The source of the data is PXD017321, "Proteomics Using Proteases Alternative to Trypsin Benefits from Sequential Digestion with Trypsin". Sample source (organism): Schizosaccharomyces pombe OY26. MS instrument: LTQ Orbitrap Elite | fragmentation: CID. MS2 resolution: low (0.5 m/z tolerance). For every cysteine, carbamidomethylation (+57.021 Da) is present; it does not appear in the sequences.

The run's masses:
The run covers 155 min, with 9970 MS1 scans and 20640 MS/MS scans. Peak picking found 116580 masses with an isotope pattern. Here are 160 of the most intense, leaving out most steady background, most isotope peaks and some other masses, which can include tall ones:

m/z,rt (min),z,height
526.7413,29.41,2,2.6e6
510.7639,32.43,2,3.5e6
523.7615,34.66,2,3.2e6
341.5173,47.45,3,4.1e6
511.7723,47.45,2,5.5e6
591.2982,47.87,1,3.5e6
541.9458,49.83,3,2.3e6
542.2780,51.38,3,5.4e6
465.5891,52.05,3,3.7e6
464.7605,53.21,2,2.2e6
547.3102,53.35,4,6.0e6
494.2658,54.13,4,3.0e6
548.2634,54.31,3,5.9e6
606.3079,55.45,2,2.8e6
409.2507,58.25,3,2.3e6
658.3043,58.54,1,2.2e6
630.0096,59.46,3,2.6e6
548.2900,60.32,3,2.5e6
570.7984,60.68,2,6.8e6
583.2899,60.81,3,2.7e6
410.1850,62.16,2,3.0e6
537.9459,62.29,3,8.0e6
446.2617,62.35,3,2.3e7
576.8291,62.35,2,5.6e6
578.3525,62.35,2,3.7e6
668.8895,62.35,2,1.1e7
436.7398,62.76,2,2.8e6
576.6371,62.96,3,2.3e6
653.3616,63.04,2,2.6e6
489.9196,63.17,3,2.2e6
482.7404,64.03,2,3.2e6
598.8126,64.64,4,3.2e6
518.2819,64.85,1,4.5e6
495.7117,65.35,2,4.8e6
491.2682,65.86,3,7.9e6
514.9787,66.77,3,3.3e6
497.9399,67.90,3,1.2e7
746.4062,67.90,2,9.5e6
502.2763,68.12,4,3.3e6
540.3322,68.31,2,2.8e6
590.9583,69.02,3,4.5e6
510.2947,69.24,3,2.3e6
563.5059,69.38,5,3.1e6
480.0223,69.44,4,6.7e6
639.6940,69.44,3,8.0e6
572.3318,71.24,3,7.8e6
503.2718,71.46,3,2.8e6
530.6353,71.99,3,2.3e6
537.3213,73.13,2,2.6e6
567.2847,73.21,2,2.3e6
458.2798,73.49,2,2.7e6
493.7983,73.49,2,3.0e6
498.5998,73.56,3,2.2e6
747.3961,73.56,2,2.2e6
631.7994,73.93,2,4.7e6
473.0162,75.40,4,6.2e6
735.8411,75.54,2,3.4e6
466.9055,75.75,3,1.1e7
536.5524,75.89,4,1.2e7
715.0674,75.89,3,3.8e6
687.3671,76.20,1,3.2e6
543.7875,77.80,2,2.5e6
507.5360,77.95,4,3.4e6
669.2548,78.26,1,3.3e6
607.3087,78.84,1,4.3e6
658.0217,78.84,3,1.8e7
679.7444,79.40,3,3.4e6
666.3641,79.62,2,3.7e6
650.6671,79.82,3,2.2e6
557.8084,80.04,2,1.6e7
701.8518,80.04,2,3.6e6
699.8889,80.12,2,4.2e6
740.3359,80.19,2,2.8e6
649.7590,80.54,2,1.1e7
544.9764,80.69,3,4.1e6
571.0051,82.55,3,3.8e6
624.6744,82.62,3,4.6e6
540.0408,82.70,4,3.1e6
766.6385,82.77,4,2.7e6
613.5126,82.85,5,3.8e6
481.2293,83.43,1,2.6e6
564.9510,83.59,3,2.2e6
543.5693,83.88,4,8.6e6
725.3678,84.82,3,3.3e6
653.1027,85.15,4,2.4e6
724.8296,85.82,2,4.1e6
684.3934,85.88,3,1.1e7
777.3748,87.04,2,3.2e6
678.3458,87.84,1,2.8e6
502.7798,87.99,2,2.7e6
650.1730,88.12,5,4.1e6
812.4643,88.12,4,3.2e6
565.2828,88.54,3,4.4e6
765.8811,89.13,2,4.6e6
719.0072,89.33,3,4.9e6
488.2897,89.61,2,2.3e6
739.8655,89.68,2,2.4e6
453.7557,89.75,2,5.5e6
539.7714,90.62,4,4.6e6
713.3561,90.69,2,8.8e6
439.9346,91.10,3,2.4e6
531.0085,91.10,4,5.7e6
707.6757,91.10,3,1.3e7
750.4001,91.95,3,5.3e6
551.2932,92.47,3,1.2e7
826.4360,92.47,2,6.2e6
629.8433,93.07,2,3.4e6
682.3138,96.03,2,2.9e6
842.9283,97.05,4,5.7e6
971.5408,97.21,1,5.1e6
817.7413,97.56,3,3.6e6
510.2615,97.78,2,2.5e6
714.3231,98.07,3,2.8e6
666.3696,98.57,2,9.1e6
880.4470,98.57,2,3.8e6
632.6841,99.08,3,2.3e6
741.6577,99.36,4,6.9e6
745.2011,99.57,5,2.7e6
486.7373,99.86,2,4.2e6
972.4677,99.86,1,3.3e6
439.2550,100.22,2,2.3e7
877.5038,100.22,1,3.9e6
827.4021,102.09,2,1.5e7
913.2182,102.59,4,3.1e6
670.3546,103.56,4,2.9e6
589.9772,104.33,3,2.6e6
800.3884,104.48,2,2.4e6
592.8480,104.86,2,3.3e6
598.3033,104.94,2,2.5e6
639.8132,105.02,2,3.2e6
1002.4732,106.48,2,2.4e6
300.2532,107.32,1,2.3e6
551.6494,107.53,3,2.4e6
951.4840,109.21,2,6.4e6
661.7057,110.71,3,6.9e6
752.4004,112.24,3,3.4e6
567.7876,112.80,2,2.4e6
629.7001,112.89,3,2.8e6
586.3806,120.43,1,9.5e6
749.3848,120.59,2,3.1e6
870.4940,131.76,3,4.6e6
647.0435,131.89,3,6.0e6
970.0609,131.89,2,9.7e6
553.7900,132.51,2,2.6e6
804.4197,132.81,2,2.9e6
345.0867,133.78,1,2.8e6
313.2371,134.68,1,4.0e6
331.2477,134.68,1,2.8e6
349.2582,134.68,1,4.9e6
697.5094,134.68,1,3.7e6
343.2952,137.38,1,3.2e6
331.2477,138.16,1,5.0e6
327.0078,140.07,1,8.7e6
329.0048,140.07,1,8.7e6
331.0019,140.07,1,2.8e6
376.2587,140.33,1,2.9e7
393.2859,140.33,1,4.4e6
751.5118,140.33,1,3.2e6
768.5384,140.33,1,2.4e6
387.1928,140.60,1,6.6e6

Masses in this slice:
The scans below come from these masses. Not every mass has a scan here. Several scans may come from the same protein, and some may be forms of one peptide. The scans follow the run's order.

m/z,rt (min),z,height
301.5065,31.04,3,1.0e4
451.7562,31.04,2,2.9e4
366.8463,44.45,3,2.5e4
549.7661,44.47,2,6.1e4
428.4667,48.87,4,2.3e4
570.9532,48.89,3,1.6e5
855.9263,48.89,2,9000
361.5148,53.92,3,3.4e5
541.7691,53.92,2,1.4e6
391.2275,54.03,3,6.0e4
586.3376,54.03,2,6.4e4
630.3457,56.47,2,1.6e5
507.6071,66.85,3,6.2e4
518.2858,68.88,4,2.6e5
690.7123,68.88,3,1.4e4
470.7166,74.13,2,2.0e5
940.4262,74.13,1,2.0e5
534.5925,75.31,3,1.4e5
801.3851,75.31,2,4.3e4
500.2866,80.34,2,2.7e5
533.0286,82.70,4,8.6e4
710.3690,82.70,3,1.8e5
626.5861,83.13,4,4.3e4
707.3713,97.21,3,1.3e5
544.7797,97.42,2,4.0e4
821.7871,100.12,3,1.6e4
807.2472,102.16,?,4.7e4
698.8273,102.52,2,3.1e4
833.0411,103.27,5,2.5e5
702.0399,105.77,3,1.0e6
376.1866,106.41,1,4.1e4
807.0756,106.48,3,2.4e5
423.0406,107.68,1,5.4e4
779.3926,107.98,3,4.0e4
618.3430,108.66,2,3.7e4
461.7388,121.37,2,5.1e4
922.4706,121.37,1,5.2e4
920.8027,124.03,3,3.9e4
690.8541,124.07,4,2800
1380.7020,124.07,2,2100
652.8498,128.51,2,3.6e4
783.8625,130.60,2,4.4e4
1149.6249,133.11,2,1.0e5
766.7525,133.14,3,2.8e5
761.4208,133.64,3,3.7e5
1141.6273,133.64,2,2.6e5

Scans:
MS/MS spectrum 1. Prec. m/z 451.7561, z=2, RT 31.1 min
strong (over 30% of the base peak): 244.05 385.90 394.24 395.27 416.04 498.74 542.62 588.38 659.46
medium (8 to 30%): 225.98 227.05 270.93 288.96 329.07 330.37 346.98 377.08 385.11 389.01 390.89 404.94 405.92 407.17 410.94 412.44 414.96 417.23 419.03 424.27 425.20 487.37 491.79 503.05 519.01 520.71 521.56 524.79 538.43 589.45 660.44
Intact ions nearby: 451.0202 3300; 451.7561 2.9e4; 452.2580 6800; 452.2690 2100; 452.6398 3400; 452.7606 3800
Sequences that fit: {"DQATAKRL": "99%"}
Protein: Succinate dehydrogenase [ubiquinone] iron-sulfur subunit, mitochondrial (sdh2, P21911)
Fragment assignments: 487.37 y4; 588.38 y5; 659.46 y6; 330.37 y6 2+; 394.24 y7 2+; 244.05 b2; 416.04 b4; 225.98 b2-H2O; 227.05 b2-NH3; 589.45 y5 iso1; 660.44 y6 iso1

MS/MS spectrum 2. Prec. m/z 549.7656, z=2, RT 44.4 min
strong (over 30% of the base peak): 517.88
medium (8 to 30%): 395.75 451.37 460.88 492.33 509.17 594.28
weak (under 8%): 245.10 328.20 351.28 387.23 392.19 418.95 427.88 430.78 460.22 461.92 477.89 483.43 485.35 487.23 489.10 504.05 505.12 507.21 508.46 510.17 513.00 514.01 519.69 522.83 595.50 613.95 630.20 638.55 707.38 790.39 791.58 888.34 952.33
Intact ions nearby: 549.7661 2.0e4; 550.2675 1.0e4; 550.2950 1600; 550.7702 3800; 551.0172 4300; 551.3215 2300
Sequences that fit: {"DEM(+15.99)LSRGFK": "99%"}
Protein: ATP-dependent RNA helicase eIF4A (tif1, P47943)
Fragment assignments: 351.28 y3; 507.21 y4; 594.28 y5; 707.38 y6; 492.33 y8 2+; 245.10 b2; 392.19 b3; 952.33 b8; 487.23 b4-H2O

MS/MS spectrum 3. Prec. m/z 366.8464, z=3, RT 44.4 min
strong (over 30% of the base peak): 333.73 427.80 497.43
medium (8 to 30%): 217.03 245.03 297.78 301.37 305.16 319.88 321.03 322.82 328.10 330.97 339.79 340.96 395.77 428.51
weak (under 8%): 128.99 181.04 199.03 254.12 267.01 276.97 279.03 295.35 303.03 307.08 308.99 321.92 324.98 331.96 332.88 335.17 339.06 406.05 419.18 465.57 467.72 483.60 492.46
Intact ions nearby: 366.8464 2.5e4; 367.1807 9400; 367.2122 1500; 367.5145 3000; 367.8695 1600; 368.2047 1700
Sequences that fit: {"DEM(+15.99)LSRGFK": "98%"}
Protein: ATP-dependent RNA helicase eIF4A (tif1, P47943)
Fragment assignments: 254.12 y4 2+; 297.78 y5 2+; 427.80 y7 2+; 492.46 y8 2+; 245.03 b2; 217.03 a2

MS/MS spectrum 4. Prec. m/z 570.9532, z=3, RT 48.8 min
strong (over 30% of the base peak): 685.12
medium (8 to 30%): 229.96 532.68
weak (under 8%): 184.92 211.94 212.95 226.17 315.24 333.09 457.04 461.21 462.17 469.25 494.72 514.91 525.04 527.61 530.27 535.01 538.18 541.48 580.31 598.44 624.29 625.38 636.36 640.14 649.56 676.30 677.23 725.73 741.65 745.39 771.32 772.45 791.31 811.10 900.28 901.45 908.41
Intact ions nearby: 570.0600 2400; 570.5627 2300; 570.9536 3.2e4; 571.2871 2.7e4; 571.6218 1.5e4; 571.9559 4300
Sequences that fit: {"DNIPKDKEFYQSRA": "99%"}
Protein: Succinate dehydrogenase [ubiquinone] iron-sulfur subunit, mitochondrial (sdh2, P21911)
Fragment assignments: 333.09 y3; 461.21 y4; 624.29 y5; 771.32 y6; 685.12 y11 2+; 532.68 y13 3+; 229.96 b2; 211.94 b2-H2O; 462.17 y4 iso1; 625.38 y5 iso1; 772.45 y6 iso1

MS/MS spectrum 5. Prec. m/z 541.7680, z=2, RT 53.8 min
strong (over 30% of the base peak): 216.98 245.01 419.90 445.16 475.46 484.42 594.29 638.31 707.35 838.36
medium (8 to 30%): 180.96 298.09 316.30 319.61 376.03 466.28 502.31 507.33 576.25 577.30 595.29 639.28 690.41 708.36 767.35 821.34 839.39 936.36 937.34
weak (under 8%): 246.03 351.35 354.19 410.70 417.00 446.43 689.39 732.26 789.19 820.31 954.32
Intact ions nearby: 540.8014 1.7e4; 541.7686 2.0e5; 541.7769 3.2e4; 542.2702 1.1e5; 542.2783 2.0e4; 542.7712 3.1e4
Against scan 2, the neutral mass is about 16.00 Da lighter. Recurring here: that scan's b2, y4, y5 and y6. Moved by the same mass, divided by the ion's charge: scan 2's b3 to 376.03, b8 to 936.36, y8 2+ to 484.42.
Sequences that fit: {"DEMLSRGFK": "99%"}
Protein: ATP-dependent RNA helicase eIF4A (tif1, P47943)
Fragment assignments: 507.33 y4; 594.29 y5; 298.09 y5 2+; 707.35 y6; 354.19 y6 2+; 838.36 y7; 419.90 y7 2+; 484.42 y8 2+; 245.01 b2; 376.03 b3; 732.26 b6; 789.19 b7; 936.36 b8; 577.30 y5-NH3; 689.39 y6-H2O; 690.41 y6-NH3; 820.31 y7-H2O; 821.34 y7-NH3; 410.70 y7-H2O 2+; 216.98 a2; 576.25 b5 or y5-H2O; 595.29 y5 iso1; 708.36 y6 iso1; 839.39 y7 iso1; 937.34 b8 iso1

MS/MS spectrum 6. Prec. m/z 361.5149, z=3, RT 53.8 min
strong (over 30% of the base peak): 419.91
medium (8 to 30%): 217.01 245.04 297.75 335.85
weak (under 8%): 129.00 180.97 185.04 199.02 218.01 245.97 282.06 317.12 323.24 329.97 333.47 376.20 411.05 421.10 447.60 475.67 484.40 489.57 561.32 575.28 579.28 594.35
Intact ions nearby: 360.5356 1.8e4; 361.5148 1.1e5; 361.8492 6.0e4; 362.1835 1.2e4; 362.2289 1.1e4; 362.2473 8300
The same neutral mass as scan 5, at another charge and at about the same time. Shared peaks include scan 5's y5 2+, y7 2+ and y8 2+.
Sequences that fit: {"DEMLSRGFK": "99%"}
Protein: ATP-dependent RNA helicase eIF4A (tif1, P47943)
Fragment assignments: 297.75 y5 2+; 419.91 y7 2+; 484.40 y8 2+; 217.01 a2; 245.04 b2 or b4 2+

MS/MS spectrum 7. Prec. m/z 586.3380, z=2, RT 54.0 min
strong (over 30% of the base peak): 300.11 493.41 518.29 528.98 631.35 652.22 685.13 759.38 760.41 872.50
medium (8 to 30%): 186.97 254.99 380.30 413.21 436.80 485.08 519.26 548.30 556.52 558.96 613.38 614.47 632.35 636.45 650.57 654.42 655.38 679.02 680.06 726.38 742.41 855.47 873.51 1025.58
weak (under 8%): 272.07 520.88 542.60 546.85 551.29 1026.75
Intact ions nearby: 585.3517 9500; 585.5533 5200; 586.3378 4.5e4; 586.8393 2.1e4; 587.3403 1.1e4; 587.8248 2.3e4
Sequences that fit: {"DALIKIKNEQ": "99%"}
Protein: Succinate dehydrogenase [ubiquinone] iron-sulfur subunit, mitochondrial (sdh2, P21911)
Fragment assignments: 518.29 y4; 631.35 y5; 759.38 y6; 380.30 y6 2+; 872.50 y7; 436.80 y7 2+; 493.41 y8 2+; 528.98 y9 2+; 186.97 b2; 300.11 b3; 413.21 b4; 654.42 b6; 1025.58 b9; 613.38 y5-H2O; 742.41 y6-NH3; 855.47 y7-NH3; 636.45 b6-H2O; 272.07 a3; 519.26 y4 iso1; 632.35 y5 iso1; 655.38 b6 iso1; 760.41 y6 iso1; 873.51 y7 iso1; 1026.75 b9 iso1

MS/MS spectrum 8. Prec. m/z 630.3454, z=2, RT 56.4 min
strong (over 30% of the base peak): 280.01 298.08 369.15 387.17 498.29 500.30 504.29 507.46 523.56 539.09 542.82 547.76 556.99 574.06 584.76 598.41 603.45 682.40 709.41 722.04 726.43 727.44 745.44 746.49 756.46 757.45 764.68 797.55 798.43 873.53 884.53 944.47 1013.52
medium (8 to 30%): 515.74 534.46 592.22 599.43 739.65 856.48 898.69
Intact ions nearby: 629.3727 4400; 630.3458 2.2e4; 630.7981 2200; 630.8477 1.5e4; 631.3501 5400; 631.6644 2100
Sequences that fit: {"(+42.01)-ATTAQKIKEVE": "99%"}
Protein: Uncharacterized GTP-binding protein C9.07c (SPAC9.07c, Q9UT21)
Fragment assignments: 504.29 y4; 745.44 y6; 873.53 y7; 944.47 y8; 523.56 y9 2+; 574.06 y10 2+; 387.17 b4; 756.46 b7; 884.53 b8; 1013.52 b9; 298.08 b3-H2O; 369.15 b4-H2O; 856.48 y7-NH3 or a8; 757.45 b7 iso1

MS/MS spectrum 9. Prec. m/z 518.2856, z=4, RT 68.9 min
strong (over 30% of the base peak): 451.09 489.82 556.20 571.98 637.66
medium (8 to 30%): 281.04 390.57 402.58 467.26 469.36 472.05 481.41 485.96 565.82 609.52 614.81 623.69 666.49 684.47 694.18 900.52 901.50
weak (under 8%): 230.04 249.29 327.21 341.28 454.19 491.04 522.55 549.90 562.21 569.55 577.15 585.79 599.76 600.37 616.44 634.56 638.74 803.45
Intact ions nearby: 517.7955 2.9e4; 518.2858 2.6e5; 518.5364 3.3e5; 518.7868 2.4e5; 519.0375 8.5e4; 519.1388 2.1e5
Sequences that fit: {"DNKPTKIYPLPHCFIVK": "99%"}
Protein: Succinate dehydrogenase [ubiquinone] iron-sulfur subunit, mitochondrial (sdh2, P21911)
Fragment assignments: 666.49 y5; 803.45 y6; 402.58 y6 2+; 900.52 y7; 451.09 y7 2+; 637.66 y10 2+; 571.98 y14 3+; 614.81 y15 3+; 230.04 b2; 684.47 b6; 585.79 b10 2+; 634.56 b11 2+; 469.36 b12 3+; 472.05 b8-H2O 2+; 556.20 y9 2+ or b5; 694.18 y11 2+ or b12-H2O 2+; 901.50 y7 iso1

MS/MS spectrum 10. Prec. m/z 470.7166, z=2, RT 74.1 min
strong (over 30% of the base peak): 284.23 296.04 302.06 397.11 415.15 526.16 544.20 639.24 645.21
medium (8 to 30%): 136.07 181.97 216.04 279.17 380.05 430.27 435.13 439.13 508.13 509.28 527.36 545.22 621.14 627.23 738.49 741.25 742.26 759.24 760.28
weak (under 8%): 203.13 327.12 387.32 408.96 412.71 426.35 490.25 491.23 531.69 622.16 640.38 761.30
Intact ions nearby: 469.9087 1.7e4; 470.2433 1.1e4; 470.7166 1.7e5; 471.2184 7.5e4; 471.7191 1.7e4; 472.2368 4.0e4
Sequences that fit: {"DSVIETNY": "99%"}
Protein: ATP-dependent RNA helicase eIF4A (tif1, P47943)
Fragment assignments: 181.97 y1; 296.04 y2; 397.11 y3; 526.16 y4; 639.24 y5; 203.13 b2; 302.06 b3; 415.15 b4; 544.20 b5; 645.21 b6; 759.24 b7; 380.05 y3-NH3; 508.13 y4-H2O; 621.14 y5-H2O; 627.23 b6-H2O; 741.25 b7-H2O; 136.07 immonium Y; 545.22 b5 iso1; 640.38 y5 iso1

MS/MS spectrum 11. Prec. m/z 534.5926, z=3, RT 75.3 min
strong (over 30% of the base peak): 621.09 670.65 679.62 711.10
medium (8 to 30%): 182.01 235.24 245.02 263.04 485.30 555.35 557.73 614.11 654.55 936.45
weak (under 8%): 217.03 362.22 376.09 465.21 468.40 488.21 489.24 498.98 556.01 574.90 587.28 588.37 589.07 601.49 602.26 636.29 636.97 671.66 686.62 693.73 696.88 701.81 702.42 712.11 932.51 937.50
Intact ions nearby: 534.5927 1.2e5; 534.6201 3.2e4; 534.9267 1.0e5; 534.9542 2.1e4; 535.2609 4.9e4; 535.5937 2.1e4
Compared with scan 5, the neutral mass is about 519.23 Da heavier. The peaks in common include that scan's b2, b3 and b8. Shifted by that mass, divided by the ion's charge: scan 5's y5 2+ to 557.73 (y9 2+ here), y6 2+ to 614.11 (y10 2+ here), y7 2+ to 679.62 (y11 2+ here).
Sequences that fit: {"DEMLSRGFKDQIY": "99%"}
Protein: ATP-dependent RNA helicase eIF4A (tif1, P47943)
Fragment assignments: 182.01 y1; 557.73 y9 2+; 614.11 y10 2+; 679.62 y11 2+; 245.02 b2; 376.09 b3; 489.24 b4; 936.45 b8; 654.55 b11 2+; 711.10 b12 2+; 217.03 a2; 937.50 b8 iso1

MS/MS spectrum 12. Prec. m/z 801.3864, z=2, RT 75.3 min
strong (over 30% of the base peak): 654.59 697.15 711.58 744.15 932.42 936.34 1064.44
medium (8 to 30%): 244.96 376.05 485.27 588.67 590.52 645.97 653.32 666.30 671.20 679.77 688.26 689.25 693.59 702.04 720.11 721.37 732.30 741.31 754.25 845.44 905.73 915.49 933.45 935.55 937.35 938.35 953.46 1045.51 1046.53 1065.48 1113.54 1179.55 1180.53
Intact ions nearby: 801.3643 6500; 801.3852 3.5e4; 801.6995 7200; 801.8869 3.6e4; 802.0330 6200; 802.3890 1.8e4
The same neutral mass as scan 11, at another charge and at about the same time. The peaks in common include scan 11's b2, b3, b8, b11 2+ and y11 2+.
Sequences that fit: {"DEMLSRGFKDQIY": "99%"}
Protein: ATP-dependent RNA helicase eIF4A (tif1, P47943)
Fragment assignments: 666.30 y5; 1113.54 y9; 679.77 y11 2+; 744.15 y12 2+; 244.96 b2; 376.05 b3; 732.30 b6; 936.34 b8; 1064.44 b9; 1179.55 b10; 654.59 b11 2+; 937.35 b8 iso1; 1065.48 b9 iso1; 1180.53 b10 iso1

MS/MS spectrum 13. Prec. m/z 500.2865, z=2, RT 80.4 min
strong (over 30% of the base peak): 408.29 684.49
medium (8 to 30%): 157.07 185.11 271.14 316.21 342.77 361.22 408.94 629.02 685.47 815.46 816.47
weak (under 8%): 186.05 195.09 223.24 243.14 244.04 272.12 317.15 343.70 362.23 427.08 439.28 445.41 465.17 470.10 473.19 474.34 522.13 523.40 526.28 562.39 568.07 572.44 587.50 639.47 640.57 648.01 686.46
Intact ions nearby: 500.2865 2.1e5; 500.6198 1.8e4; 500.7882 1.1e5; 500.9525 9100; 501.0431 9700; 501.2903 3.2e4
Sequences that fit: {"AIMPILGER": "99%"}
Protein: ATP-dependent RNA helicase eIF4A (tif1, P47943)
Fragment assignments: 361.22 y3; 474.34 y4; 587.50 y5; 684.49 y6; 342.77 y6 2+; 815.46 y7; 408.29 y7 2+; 185.11 b2; 316.21 b3; 639.47 b6; 157.07 y1-H2O or a2; 362.23 y3 iso1; 640.57 b6 iso1; 685.47 y6 iso1; 816.47 y7 iso1

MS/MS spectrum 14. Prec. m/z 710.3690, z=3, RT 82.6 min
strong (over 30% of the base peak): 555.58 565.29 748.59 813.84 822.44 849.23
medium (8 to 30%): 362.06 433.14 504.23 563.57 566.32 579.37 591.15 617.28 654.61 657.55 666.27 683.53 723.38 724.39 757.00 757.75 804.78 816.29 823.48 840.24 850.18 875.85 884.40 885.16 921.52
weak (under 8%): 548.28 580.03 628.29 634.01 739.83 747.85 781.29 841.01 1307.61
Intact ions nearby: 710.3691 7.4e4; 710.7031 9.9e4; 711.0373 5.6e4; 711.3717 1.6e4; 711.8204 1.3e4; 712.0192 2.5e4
Sequences that fit: {"DDMAALQAGVHVVVGTPGRVH": "99%"}
Protein: ATP-dependent RNA helicase eIF4A (tif1, P47943)
Fragment assignments: 565.29 y5; 666.27 y6; 723.38 y7; 822.44 y8; 921.52 y9; 579.37 y11 2+; 657.55 y13 2+; 757.00 y15 2+; 813.84 y16 2+; 849.23 y17 2+; 884.40 y18 2+; 634.01 y19 3+; 362.06 b3; 433.14 b4; 504.23 b5; 617.28 b6; 816.29 b8; 555.58 b11 2+; 1307.61 b13; 654.61 b13 2+; 548.28 y5-NH3; 747.85 y15-H2O 2+; 566.32 y5 iso1; 724.39 y7 iso1; 823.48 y8 iso1

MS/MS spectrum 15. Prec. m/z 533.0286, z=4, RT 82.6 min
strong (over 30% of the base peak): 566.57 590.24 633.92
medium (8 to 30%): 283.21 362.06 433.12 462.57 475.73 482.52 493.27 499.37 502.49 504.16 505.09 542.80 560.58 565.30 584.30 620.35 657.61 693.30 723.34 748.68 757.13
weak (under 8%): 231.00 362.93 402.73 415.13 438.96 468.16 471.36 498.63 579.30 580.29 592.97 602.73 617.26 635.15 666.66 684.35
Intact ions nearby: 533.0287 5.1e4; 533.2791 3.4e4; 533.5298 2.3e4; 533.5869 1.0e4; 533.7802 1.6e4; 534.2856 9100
The same neutral mass as scan 14, in a different charge state and at about the same time. Recurring here: scan 14's b5, b6, y5, y7, y11 2+, y13 2+, y15 2+ and y19 3+.
Sequences that fit: {"DDMAALQAGVHVVVGTPGRVH": "99%"}
Protein: ATP-dependent RNA helicase eIF4A (tif1, P47943)
Fragment assignments: 468.16 y4; 565.30 y5; 283.21 y5 2+; 723.34 y7; 579.30 y11 2+; 657.61 y13 2+; 693.30 y14 2+; 462.57 y14 3+; 757.13 y15 2+; 505.09 y15 3+; 542.80 y16 3+; 566.57 y17 3+; 590.24 y18 3+; 633.92 y19 3+; 231.00 b2; 362.06 b3; 433.12 b4; 504.16 b5; 617.26 b6; 415.13 b4-H2O; 362.93 b3 iso1

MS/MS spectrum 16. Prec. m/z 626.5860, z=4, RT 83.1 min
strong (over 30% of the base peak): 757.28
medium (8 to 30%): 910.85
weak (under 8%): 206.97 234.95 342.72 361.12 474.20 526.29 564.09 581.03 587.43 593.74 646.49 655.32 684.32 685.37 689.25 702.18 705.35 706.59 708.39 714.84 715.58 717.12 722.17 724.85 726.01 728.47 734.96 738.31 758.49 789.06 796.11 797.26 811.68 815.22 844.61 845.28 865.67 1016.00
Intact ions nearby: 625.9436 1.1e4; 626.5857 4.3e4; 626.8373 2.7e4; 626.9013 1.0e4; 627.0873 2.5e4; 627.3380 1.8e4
Sequences that fit: {"AYGFERPSAIQQRAIMPILGER": "99%"}
Protein: ATP-dependent RNA helicase eIF4A (tif1, P47943)
Fragment assignments: 474.20 y4; 684.32 y6; 689.25 y18 3+; 738.31 y19 3+; 757.28 y20 3+; 811.68 y21 3+; 845.28 b15 2+; 910.85 b16 2+; 206.97 a2; 685.37 y6 iso1

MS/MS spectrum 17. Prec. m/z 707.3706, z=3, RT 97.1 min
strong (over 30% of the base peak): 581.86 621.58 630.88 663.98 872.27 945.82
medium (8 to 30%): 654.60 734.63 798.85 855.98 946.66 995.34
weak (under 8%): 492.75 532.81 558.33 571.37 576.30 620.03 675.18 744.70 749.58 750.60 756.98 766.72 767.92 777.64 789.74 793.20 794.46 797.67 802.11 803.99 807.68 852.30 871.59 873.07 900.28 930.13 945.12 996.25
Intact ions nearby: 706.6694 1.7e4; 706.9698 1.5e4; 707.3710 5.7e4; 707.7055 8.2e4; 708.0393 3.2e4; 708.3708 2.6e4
Sequences that fit: {"DMIQRRALPTDAVQM(+15.99)FVL": "85%"}
Protein: ATP-dependent RNA helicase eIF4A (tif1, P47943)
Fragment assignments: 871.59 b7; 734.63 b13 2+; 798.85 b14 2+; 872.27 b15 2+; 581.86 b15 3+; 945.82 b16 2+; 630.88 b16 3+; 995.34 b17 2+; 663.98 b17 3+

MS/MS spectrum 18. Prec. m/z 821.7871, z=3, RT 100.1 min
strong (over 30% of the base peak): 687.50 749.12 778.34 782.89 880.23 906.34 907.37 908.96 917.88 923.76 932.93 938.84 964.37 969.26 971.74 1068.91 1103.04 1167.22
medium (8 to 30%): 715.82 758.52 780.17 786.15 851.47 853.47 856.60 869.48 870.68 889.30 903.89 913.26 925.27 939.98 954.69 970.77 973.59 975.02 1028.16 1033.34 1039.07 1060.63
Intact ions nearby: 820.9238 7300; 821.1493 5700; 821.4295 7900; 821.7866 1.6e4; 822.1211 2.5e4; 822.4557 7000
Sequences that fit: {"DVLAQAQSGTGKTATFSISVLQKI": "90%"}
Protein: ATP-dependent RNA helicase eIF4A (tif1, P47943)
Fragment assignments: 687.50 y6; 969.26 y19 2+; 1033.34 y20 2+; 1068.91 y21 2+; 715.82 b15 2+; 889.30 b18 2+; 932.93 b19 2+; 1103.04 b22 2+; 778.34 b23 3+; 853.47 b9-NH3; 780.17 b16-H2O 2+; 869.48 y17 2+ or y8-H2O

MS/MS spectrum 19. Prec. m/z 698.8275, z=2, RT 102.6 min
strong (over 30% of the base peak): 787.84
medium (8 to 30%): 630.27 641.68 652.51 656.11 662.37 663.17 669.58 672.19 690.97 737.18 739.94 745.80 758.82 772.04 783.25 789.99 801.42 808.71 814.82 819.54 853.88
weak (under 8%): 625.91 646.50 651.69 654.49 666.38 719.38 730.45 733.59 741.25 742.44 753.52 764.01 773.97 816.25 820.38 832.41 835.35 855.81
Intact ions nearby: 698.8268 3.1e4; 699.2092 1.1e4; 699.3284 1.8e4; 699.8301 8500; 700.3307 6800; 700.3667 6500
Sequences that fit: {"DSVIETNYDEVI": "35%"}
Protein: ATP-dependent RNA helicase eIF4A (tif1, P47943), if the peptide is right
Fragment assignments: 835.35 y7-H2O; 741.25 b7-H2O

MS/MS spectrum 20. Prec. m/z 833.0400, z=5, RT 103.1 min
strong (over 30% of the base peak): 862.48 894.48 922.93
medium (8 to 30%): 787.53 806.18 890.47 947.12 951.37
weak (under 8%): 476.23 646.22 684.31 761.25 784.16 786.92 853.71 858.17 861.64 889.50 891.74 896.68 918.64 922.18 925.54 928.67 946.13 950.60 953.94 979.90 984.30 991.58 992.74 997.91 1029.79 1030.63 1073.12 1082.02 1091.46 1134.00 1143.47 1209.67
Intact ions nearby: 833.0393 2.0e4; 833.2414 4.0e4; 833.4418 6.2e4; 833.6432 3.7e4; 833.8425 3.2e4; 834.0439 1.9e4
Sequences that fit: {"DDMNLKPELLRGIYAYGFERPSAIQQRAIMPILGER": "90%"}
Protein: ATP-dependent RNA helicase eIF4A (tif1, P47943)
Fragment assignments: 684.31 y6; 890.47 y16 2+; 476.23 b4; 947.12 b16 2+; 925.54 b8-H2O

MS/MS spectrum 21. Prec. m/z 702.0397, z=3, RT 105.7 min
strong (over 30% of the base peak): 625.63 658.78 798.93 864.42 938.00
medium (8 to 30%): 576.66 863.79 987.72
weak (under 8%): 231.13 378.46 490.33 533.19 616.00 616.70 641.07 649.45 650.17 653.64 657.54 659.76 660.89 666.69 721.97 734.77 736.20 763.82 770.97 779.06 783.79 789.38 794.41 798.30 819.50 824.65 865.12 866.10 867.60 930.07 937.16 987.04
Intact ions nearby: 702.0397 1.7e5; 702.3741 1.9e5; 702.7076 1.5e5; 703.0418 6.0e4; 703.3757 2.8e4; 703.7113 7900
Against scan 17, the neutral mass is about 15.99 Da lighter. Recurring here: scan 17's b13 2+. Moved by the same mass, divided by the ion's charge: that scan's b15 2+ to 864.42, b16 3+ to 625.63, b17 2+ to 987.04, b17 3+ to 658.78.
Sequences that fit: {"DMIQRRALPTDAVQMFVL": "90%"}
Protein: ATP-dependent RNA helicase eIF4A (tif1, P47943)
Fragment assignments: 649.45 b11 2+; 734.77 b13 2+; 798.30 b14 2+; 864.42 b15 2+; 625.63 b16 3+; 987.04 b17 2+; 658.78 b17 3+; 576.66 b15 3+ or y15-H2O 3+

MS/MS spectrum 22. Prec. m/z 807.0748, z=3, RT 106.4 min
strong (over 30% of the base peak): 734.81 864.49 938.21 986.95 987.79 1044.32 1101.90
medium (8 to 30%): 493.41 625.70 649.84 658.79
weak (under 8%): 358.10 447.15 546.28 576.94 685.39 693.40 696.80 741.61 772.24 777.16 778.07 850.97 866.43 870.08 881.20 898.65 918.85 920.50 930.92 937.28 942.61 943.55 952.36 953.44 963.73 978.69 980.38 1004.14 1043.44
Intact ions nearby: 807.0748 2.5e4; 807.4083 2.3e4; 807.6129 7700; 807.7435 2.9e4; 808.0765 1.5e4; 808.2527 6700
Compared with scan 21, the neutral mass is about 315.11 Da heavier. The peaks in common include scan 21's b16 3+, b17 2+ and b17 3+.
Sequences that fit: {"DMIQRRALPTDAVQMFVLDEA": "90%"}
Protein: ATP-dependent RNA helicase eIF4A (tif1, P47943)
Fragment assignments: 447.15 y4; 546.28 y5; 693.40 y6; 952.36 y8; 625.70 b16 3+; 986.95 b17 2+; 658.79 b17 3+; 734.81 b13 2+ or b19 3+

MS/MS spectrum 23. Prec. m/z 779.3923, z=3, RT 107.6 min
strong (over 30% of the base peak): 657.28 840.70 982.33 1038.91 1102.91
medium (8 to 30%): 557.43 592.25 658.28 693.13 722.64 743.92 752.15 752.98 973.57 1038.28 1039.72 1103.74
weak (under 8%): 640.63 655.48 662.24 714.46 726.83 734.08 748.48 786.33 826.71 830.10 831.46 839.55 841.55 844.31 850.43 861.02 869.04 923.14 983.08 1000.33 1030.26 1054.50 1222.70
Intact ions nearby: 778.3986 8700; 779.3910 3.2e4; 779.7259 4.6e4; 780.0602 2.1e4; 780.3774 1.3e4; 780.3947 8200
Sequences that fit: {"DLTYFYKQYKSIEPWLQN": "90%"}
Protein: Succinate dehydrogenase [ubiquinone] iron-sulfur subunit, mitochondrial (sdh2, P21911)
Fragment assignments: 657.28 y5; 786.33 y6; 1054.50 y16 2+; 1222.70 b9; 840.70 b13 2+; 982.33 b15 2+; 1038.91 b16 2+; 693.13 b16 3+; 1102.91 b17 2+; 658.28 y5 iso1

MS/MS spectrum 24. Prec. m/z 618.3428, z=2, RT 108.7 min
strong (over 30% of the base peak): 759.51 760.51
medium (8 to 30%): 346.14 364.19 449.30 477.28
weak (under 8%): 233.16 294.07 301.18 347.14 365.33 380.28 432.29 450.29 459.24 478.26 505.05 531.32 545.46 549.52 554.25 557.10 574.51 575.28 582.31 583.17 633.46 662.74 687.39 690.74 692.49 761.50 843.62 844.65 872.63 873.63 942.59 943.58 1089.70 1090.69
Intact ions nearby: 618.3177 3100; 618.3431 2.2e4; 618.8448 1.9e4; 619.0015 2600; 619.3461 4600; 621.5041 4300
Sequences that fit: {"DTFIPLRVFQ": "99%"}
Protein: Protein OPI10 homolog (SPBC21H7.06c, O60175)
Fragment assignments: 294.07 y2; 759.51 y6; 380.28 y6 2+; 872.63 y7; 364.19 b3; 477.28 b4; 687.39 b6; 843.62 b7; 942.59 b8; 1089.70 b9; 346.14 b3-H2O; 459.24 b4-H2O; 449.30 a4; 365.33 b3 iso1; 478.26 b4 iso1; 760.51 y6 iso1; 844.65 b7 iso1; 873.63 y7 iso1; 943.58 b8 iso1; 1090.69 b9 iso1

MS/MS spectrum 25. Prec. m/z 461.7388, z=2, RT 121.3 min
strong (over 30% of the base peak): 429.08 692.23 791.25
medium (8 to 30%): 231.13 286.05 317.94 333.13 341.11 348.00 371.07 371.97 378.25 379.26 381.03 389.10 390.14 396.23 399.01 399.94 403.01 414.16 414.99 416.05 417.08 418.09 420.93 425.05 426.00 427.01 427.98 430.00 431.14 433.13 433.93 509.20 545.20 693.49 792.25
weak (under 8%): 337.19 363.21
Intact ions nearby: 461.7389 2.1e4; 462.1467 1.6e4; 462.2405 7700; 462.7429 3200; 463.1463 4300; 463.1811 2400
Sequences that fit: {"DAVQMFVL": "99%"}
Protein: ATP-dependent RNA helicase eIF4A (tif1, P47943)
Fragment assignments: 231.13 y2; 378.25 y3; 509.20 y4; 286.05 b3; 414.16 b4; 545.20 b5; 692.23 b6; 791.25 b7; 396.23 b4-H2O; 792.25 b7 iso1

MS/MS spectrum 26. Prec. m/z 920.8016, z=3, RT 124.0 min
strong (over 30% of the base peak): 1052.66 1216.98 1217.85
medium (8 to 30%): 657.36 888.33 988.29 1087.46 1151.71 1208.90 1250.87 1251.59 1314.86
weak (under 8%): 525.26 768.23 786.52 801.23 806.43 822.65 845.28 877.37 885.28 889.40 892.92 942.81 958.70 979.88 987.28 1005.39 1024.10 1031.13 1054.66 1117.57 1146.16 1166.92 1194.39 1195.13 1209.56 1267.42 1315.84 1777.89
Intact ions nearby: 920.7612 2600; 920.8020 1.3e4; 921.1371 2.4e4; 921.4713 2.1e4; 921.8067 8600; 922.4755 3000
Relative to scan 23, the neutral mass is about 424.23 Da heavier. Recurring here: that scan's y5, y6 and y16 2+. Shifted by that mass, divided by the ion's charge: scan 23's b13 2+ to 1052.66 (b17 2+ here), b15 2+ to 1194.39 (b19 2+ here), b16 2+ to 1250.87 (b20 2+ here), b17 2+ to 1314.86 (b21 2+ here).
Sequences that fit: {"DLVPDLTYFYKQYKSIEPWLQN": "90%"}
Protein: Succinate dehydrogenase [ubiquinone] iron-sulfur subunit, mitochondrial (sdh2, P21911)
Fragment assignments: 657.36 y5; 786.52 y6; 1054.66 y16 2+; 1216.98 y19 2+; 888.33 b14 2+; 988.29 b16 2+; 1052.66 b17 2+; 1194.39 b19 2+; 1250.87 b20 2+; 1314.86 b21 2+; 768.23 y6-H2O; 1209.56 b10-H2O

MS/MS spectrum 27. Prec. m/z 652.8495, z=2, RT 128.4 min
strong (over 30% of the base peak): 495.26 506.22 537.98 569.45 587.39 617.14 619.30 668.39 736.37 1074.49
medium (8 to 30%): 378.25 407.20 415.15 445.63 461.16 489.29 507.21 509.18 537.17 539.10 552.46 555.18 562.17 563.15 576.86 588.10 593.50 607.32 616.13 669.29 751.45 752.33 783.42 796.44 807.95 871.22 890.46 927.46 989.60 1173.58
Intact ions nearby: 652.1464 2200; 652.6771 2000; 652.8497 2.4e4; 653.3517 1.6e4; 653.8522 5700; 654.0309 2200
Against scan 25, this peptide measures about 382.22 Da heavier. The peaks in common include scan 25's y3 and y4. Shifted by that mass: that scan's b3 to 668.39 (b7 here), b4 to 796.44 (b8 here), b5 to 927.46 (b9 here), b6 to 1074.49 (b10 here), b7 to 1173.58 (b11 here).
Sequences that fit: {"ALPTDAVQMFVL": "99%"}
Protein: ATP-dependent RNA helicase eIF4A (tif1, P47943)
Fragment assignments: 378.25 y3; 509.18 y4; 736.37 y6; 569.45 b6; 668.39 b7; 796.44 b8; 927.46 b9; 1074.49 b10; 1173.58 b11; 619.30 y5-H2O; 669.29 b7 iso1

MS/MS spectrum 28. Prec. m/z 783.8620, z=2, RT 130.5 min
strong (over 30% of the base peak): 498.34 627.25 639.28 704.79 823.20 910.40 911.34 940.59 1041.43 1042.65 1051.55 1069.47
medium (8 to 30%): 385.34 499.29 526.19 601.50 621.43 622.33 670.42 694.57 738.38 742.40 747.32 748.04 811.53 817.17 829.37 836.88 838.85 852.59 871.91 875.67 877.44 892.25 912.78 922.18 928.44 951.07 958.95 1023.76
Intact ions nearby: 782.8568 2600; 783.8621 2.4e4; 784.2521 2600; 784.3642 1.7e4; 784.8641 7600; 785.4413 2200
Against scan 10, this peptide measures about 626.29 Da heavier. Shared peaks include scan 10's y4 and y5. Shifted by that mass: that scan's b2 to 829.37 (b7 here), b3 to 928.44 (b8 here), b4 to 1041.43 (b9 here).
Sequences that fit: {"(+42.01)-VDQLEDSVIETNY": "99%"}
Protein: ATP-dependent RNA helicase eIF4A (tif1, P47943)
Fragment assignments: 526.19 y4; 639.28 y5; 738.38 y6; 940.59 y8; 1069.47 y9; 498.34 b4; 627.25 b5; 742.40 b6; 829.37 b7; 928.44 b8; 1041.43 b9; 910.40 b8-H2O; 499.29 b4 iso1; 911.34 b8-H2O iso1

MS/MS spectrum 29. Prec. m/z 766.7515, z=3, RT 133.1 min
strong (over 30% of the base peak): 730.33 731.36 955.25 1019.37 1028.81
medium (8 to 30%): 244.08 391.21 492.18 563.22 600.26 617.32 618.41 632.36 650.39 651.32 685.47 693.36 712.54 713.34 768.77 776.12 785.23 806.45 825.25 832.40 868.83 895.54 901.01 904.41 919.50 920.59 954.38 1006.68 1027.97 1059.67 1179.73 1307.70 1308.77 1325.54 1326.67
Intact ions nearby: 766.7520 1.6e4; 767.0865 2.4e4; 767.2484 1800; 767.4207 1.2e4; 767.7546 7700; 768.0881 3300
Sequences that fit: {"DIFQLLPPTAQVVLLSATM(+15.99)PQ": "90%"}
Protein: ATP-dependent RNA helicase eIF4A (tif1, P47943)
Fragment assignments: 244.08 y2; 391.21 y3; 492.18 y4; 563.22 y5; 650.39 y6; 617.32 b5; 730.33 b6; 768.77 b14 2+; 825.25 b15 2+; 868.83 b16 2+; 904.41 b17 2+; 954.38 b18 2+; 1027.97 b19 2+; 600.26 b5-NH3; 713.34 b6-NH3; 1019.37 b19-H2O 2+; 618.41 b5 iso1; 651.32 y6 iso1

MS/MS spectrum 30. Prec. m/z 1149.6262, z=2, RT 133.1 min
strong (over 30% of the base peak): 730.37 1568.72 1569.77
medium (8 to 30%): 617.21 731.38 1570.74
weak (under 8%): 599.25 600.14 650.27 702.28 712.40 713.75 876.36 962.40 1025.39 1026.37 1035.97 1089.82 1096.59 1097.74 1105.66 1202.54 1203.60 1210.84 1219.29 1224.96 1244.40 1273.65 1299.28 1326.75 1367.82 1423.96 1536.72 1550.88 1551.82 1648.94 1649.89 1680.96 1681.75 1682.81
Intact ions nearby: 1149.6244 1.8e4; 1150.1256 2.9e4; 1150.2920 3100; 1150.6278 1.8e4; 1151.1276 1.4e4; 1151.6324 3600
Same neutral mass as scan 29, at another charge and at about the same time. The peaks in common include scan 29's b5, b6 and y6.
Sequences that fit: {"DIFQLLPPTAQVVLLSATM(+15.99)PQ": "90%"}
Protein: ATP-dependent RNA helicase eIF4A (tif1, P47943)
Fragment assignments: 650.27 y6; 876.36 y8; 1202.54 y11; 1273.65 y12; 1568.72 y15; 1681.75 y16; 617.21 b5; 730.37 b6; 1025.39 b9; 1096.59 b10; 1648.94 b15; 1550.88 y15-H2O; 1551.82 y15-NH3; 599.25 b5-H2O; 712.40 b6-H2O; 731.38 b6 iso1; 1097.74 b10 iso1; 1569.77 y15 iso1; 1649.89 b15 iso1

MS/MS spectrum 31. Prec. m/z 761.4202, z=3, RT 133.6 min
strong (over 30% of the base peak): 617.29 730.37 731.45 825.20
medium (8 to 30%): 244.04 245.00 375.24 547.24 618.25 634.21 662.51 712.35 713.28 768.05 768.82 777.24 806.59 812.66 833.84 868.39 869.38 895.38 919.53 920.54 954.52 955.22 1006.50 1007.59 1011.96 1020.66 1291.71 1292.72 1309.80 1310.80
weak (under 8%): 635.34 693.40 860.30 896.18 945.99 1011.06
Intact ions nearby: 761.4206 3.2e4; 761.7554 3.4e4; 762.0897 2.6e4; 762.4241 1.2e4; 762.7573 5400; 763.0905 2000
Against scan 29, this peptide measures about 15.99 Da lighter. Shared peaks include that scan's b5, b6, b14 2+, b15 2+, b16 2+, b18 2+ and y2. Moved by the same mass: that scan's y3 to 375.24, y5 to 547.24, y6 to 634.21.
Sequences that fit: {"DIFQLLPPTAQVVLLSATMPQ": "90%"}
Protein: ATP-dependent RNA helicase eIF4A (tif1, P47943)
Fragment assignments: 244.04 y2; 375.24 y3; 547.24 y5; 634.21 y6; 860.30 y8; 617.29 b5; 730.37 b6; 662.51 b12 2+; 768.82 b14 2+; 825.20 b15 2+; 868.39 b16 2+; 954.52 b18 2+; 1011.06 b19-H2O 2+; 712.35 b6-H2O or b13 2+; 618.25 b5 iso1; 635.34 y6 iso1; 731.45 b6 iso1

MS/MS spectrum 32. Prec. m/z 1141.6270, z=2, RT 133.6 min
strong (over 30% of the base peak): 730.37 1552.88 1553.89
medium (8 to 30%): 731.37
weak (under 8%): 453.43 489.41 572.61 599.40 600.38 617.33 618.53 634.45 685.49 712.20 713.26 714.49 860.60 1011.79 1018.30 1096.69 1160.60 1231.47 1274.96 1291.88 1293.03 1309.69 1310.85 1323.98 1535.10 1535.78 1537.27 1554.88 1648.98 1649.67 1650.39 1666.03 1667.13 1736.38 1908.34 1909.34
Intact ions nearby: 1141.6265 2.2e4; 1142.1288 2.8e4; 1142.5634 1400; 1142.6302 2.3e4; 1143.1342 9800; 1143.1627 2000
Same neutral mass as scan 31, in a different charge state and at about the same time. The peaks in common include scan 31's b6, y6 and y8.
Sequences that fit: {"DIFQLLPPTAQVVLLSATMPQ": "90%"}
Protein: ATP-dependent RNA helicase eIF4A (tif1, P47943)
Fragment assignments: 634.45 y6; 860.60 y8; 1552.88 y15; 1666.03 y16; 730.37 b6; 1096.69 b10; 1323.98 b12; 1908.34 b18; 599.40 b5-H2O; 713.26 b6-NH3; 731.37 b6 iso1; 1553.89 y15 iso1; 1667.13 y16 iso1; 1909.34 b18 iso1

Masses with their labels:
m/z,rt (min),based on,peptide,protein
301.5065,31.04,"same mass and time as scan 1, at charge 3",DQATAKRL,sdh2
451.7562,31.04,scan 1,DQATAKRL,sdh2
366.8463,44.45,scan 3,DEM(+15.99)LSRGFK,tif1
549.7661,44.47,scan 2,DEM(+15.99)LSRGFK,tif1
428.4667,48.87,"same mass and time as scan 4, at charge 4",DNIPKDKEFYQSRA,sdh2
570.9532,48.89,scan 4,DNIPKDKEFYQSRA,sdh2
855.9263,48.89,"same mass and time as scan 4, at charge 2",DNIPKDKEFYQSRA,sdh2
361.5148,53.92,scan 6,DEMLSRGFK,tif1
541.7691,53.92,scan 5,DEMLSRGFK,tif1
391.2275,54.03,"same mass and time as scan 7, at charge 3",DALIKIKNEQ,sdh2
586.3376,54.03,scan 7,DALIKIKNEQ,sdh2
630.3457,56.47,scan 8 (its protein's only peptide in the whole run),(+42.01)-ATTAQKIKEVE,SPAC9.07c (rests on one peptide)
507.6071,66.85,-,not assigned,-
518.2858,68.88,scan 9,DNKPTKIYPLPHCFIVK,sdh2
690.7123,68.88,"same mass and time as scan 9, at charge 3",DNKPTKIYPLPHCFIVK,sdh2
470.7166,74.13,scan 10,DSVIETNY,tif1
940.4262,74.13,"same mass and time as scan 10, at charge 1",DSVIETNY,tif1
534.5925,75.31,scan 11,DEMLSRGFKDQIY,tif1
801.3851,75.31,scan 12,DEMLSRGFKDQIY,tif1
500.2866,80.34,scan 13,AIMPILGER,tif1
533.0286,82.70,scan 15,DDMAALQAGVHVVVGTPGRVH,tif1
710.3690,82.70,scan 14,DDMAALQAGVHVVVGTPGRVH,tif1
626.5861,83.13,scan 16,AYGFERPSAIQQRAIMPILGER,tif1
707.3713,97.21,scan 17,DMIQRRALPTDAVQM(+15.99)FVL,tif1
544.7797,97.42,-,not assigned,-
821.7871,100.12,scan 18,DVLAQAQSGTGKTATFSISVLQKI,tif1
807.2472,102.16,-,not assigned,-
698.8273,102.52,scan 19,DSVIETNYDEVI (only a guess),"tif1, if the peptide is right"
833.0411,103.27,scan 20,DDMNLKPELLRGIYAYGFERPSAIQQRAIMPILGER,tif1
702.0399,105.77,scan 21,DMIQRRALPTDAVQMFVL,tif1
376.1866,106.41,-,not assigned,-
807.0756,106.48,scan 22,DMIQRRALPTDAVQMFVLDEA,tif1
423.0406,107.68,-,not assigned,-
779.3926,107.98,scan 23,DLTYFYKQYKSIEPWLQN,sdh2
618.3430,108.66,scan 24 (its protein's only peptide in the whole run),DTFIPLRVFQ,SPBC21H7.06c (rests on one peptide)
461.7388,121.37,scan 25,DAVQMFVL,tif1
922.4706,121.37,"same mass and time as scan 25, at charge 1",DAVQMFVL,tif1
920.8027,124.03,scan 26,DLVPDLTYFYKQYKSIEPWLQN,sdh2
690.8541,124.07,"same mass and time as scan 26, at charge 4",DLVPDLTYFYKQYKSIEPWLQN,sdh2
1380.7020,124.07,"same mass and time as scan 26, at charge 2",DLVPDLTYFYKQYKSIEPWLQN,sdh2
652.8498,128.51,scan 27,ALPTDAVQMFVL,tif1
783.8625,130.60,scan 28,(+42.01)-VDQLEDSVIETNY,tif1
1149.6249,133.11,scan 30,DIFQLLPPTAQVVLLSATM(+15.99)PQ,tif1
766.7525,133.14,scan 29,DIFQLLPPTAQVVLLSATM(+15.99)PQ,tif1
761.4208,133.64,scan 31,DIFQLLPPTAQVVLLSATMPQ,tif1
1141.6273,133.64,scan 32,DIFQLLPPTAQVVLLSATMPQ,tif1

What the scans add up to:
- Scans 1, 4, 7, 9, 23 and 26: 6 peptides of Succinate dehydrogenase [ubiquinone] iron-sulfur subunit, mitochondrial (sdh2, P21911). These scans cover residues 79-88, 125-177 and 226-233 of its 275 residues.
- Scans 2, 3, 5, 6, 10, 11, 12, 13, 14, 15, 16, 17, 18, 20, 21, 22, 25, 27, 28, 29, 30, 31 and 32: 14 peptides of ATP-dependent RNA helicase eIF4A (tif1, P47943). These scans cover residues 2-14, 22-81 and 129-204 of its 392 residues. Scan 19 may belong here too.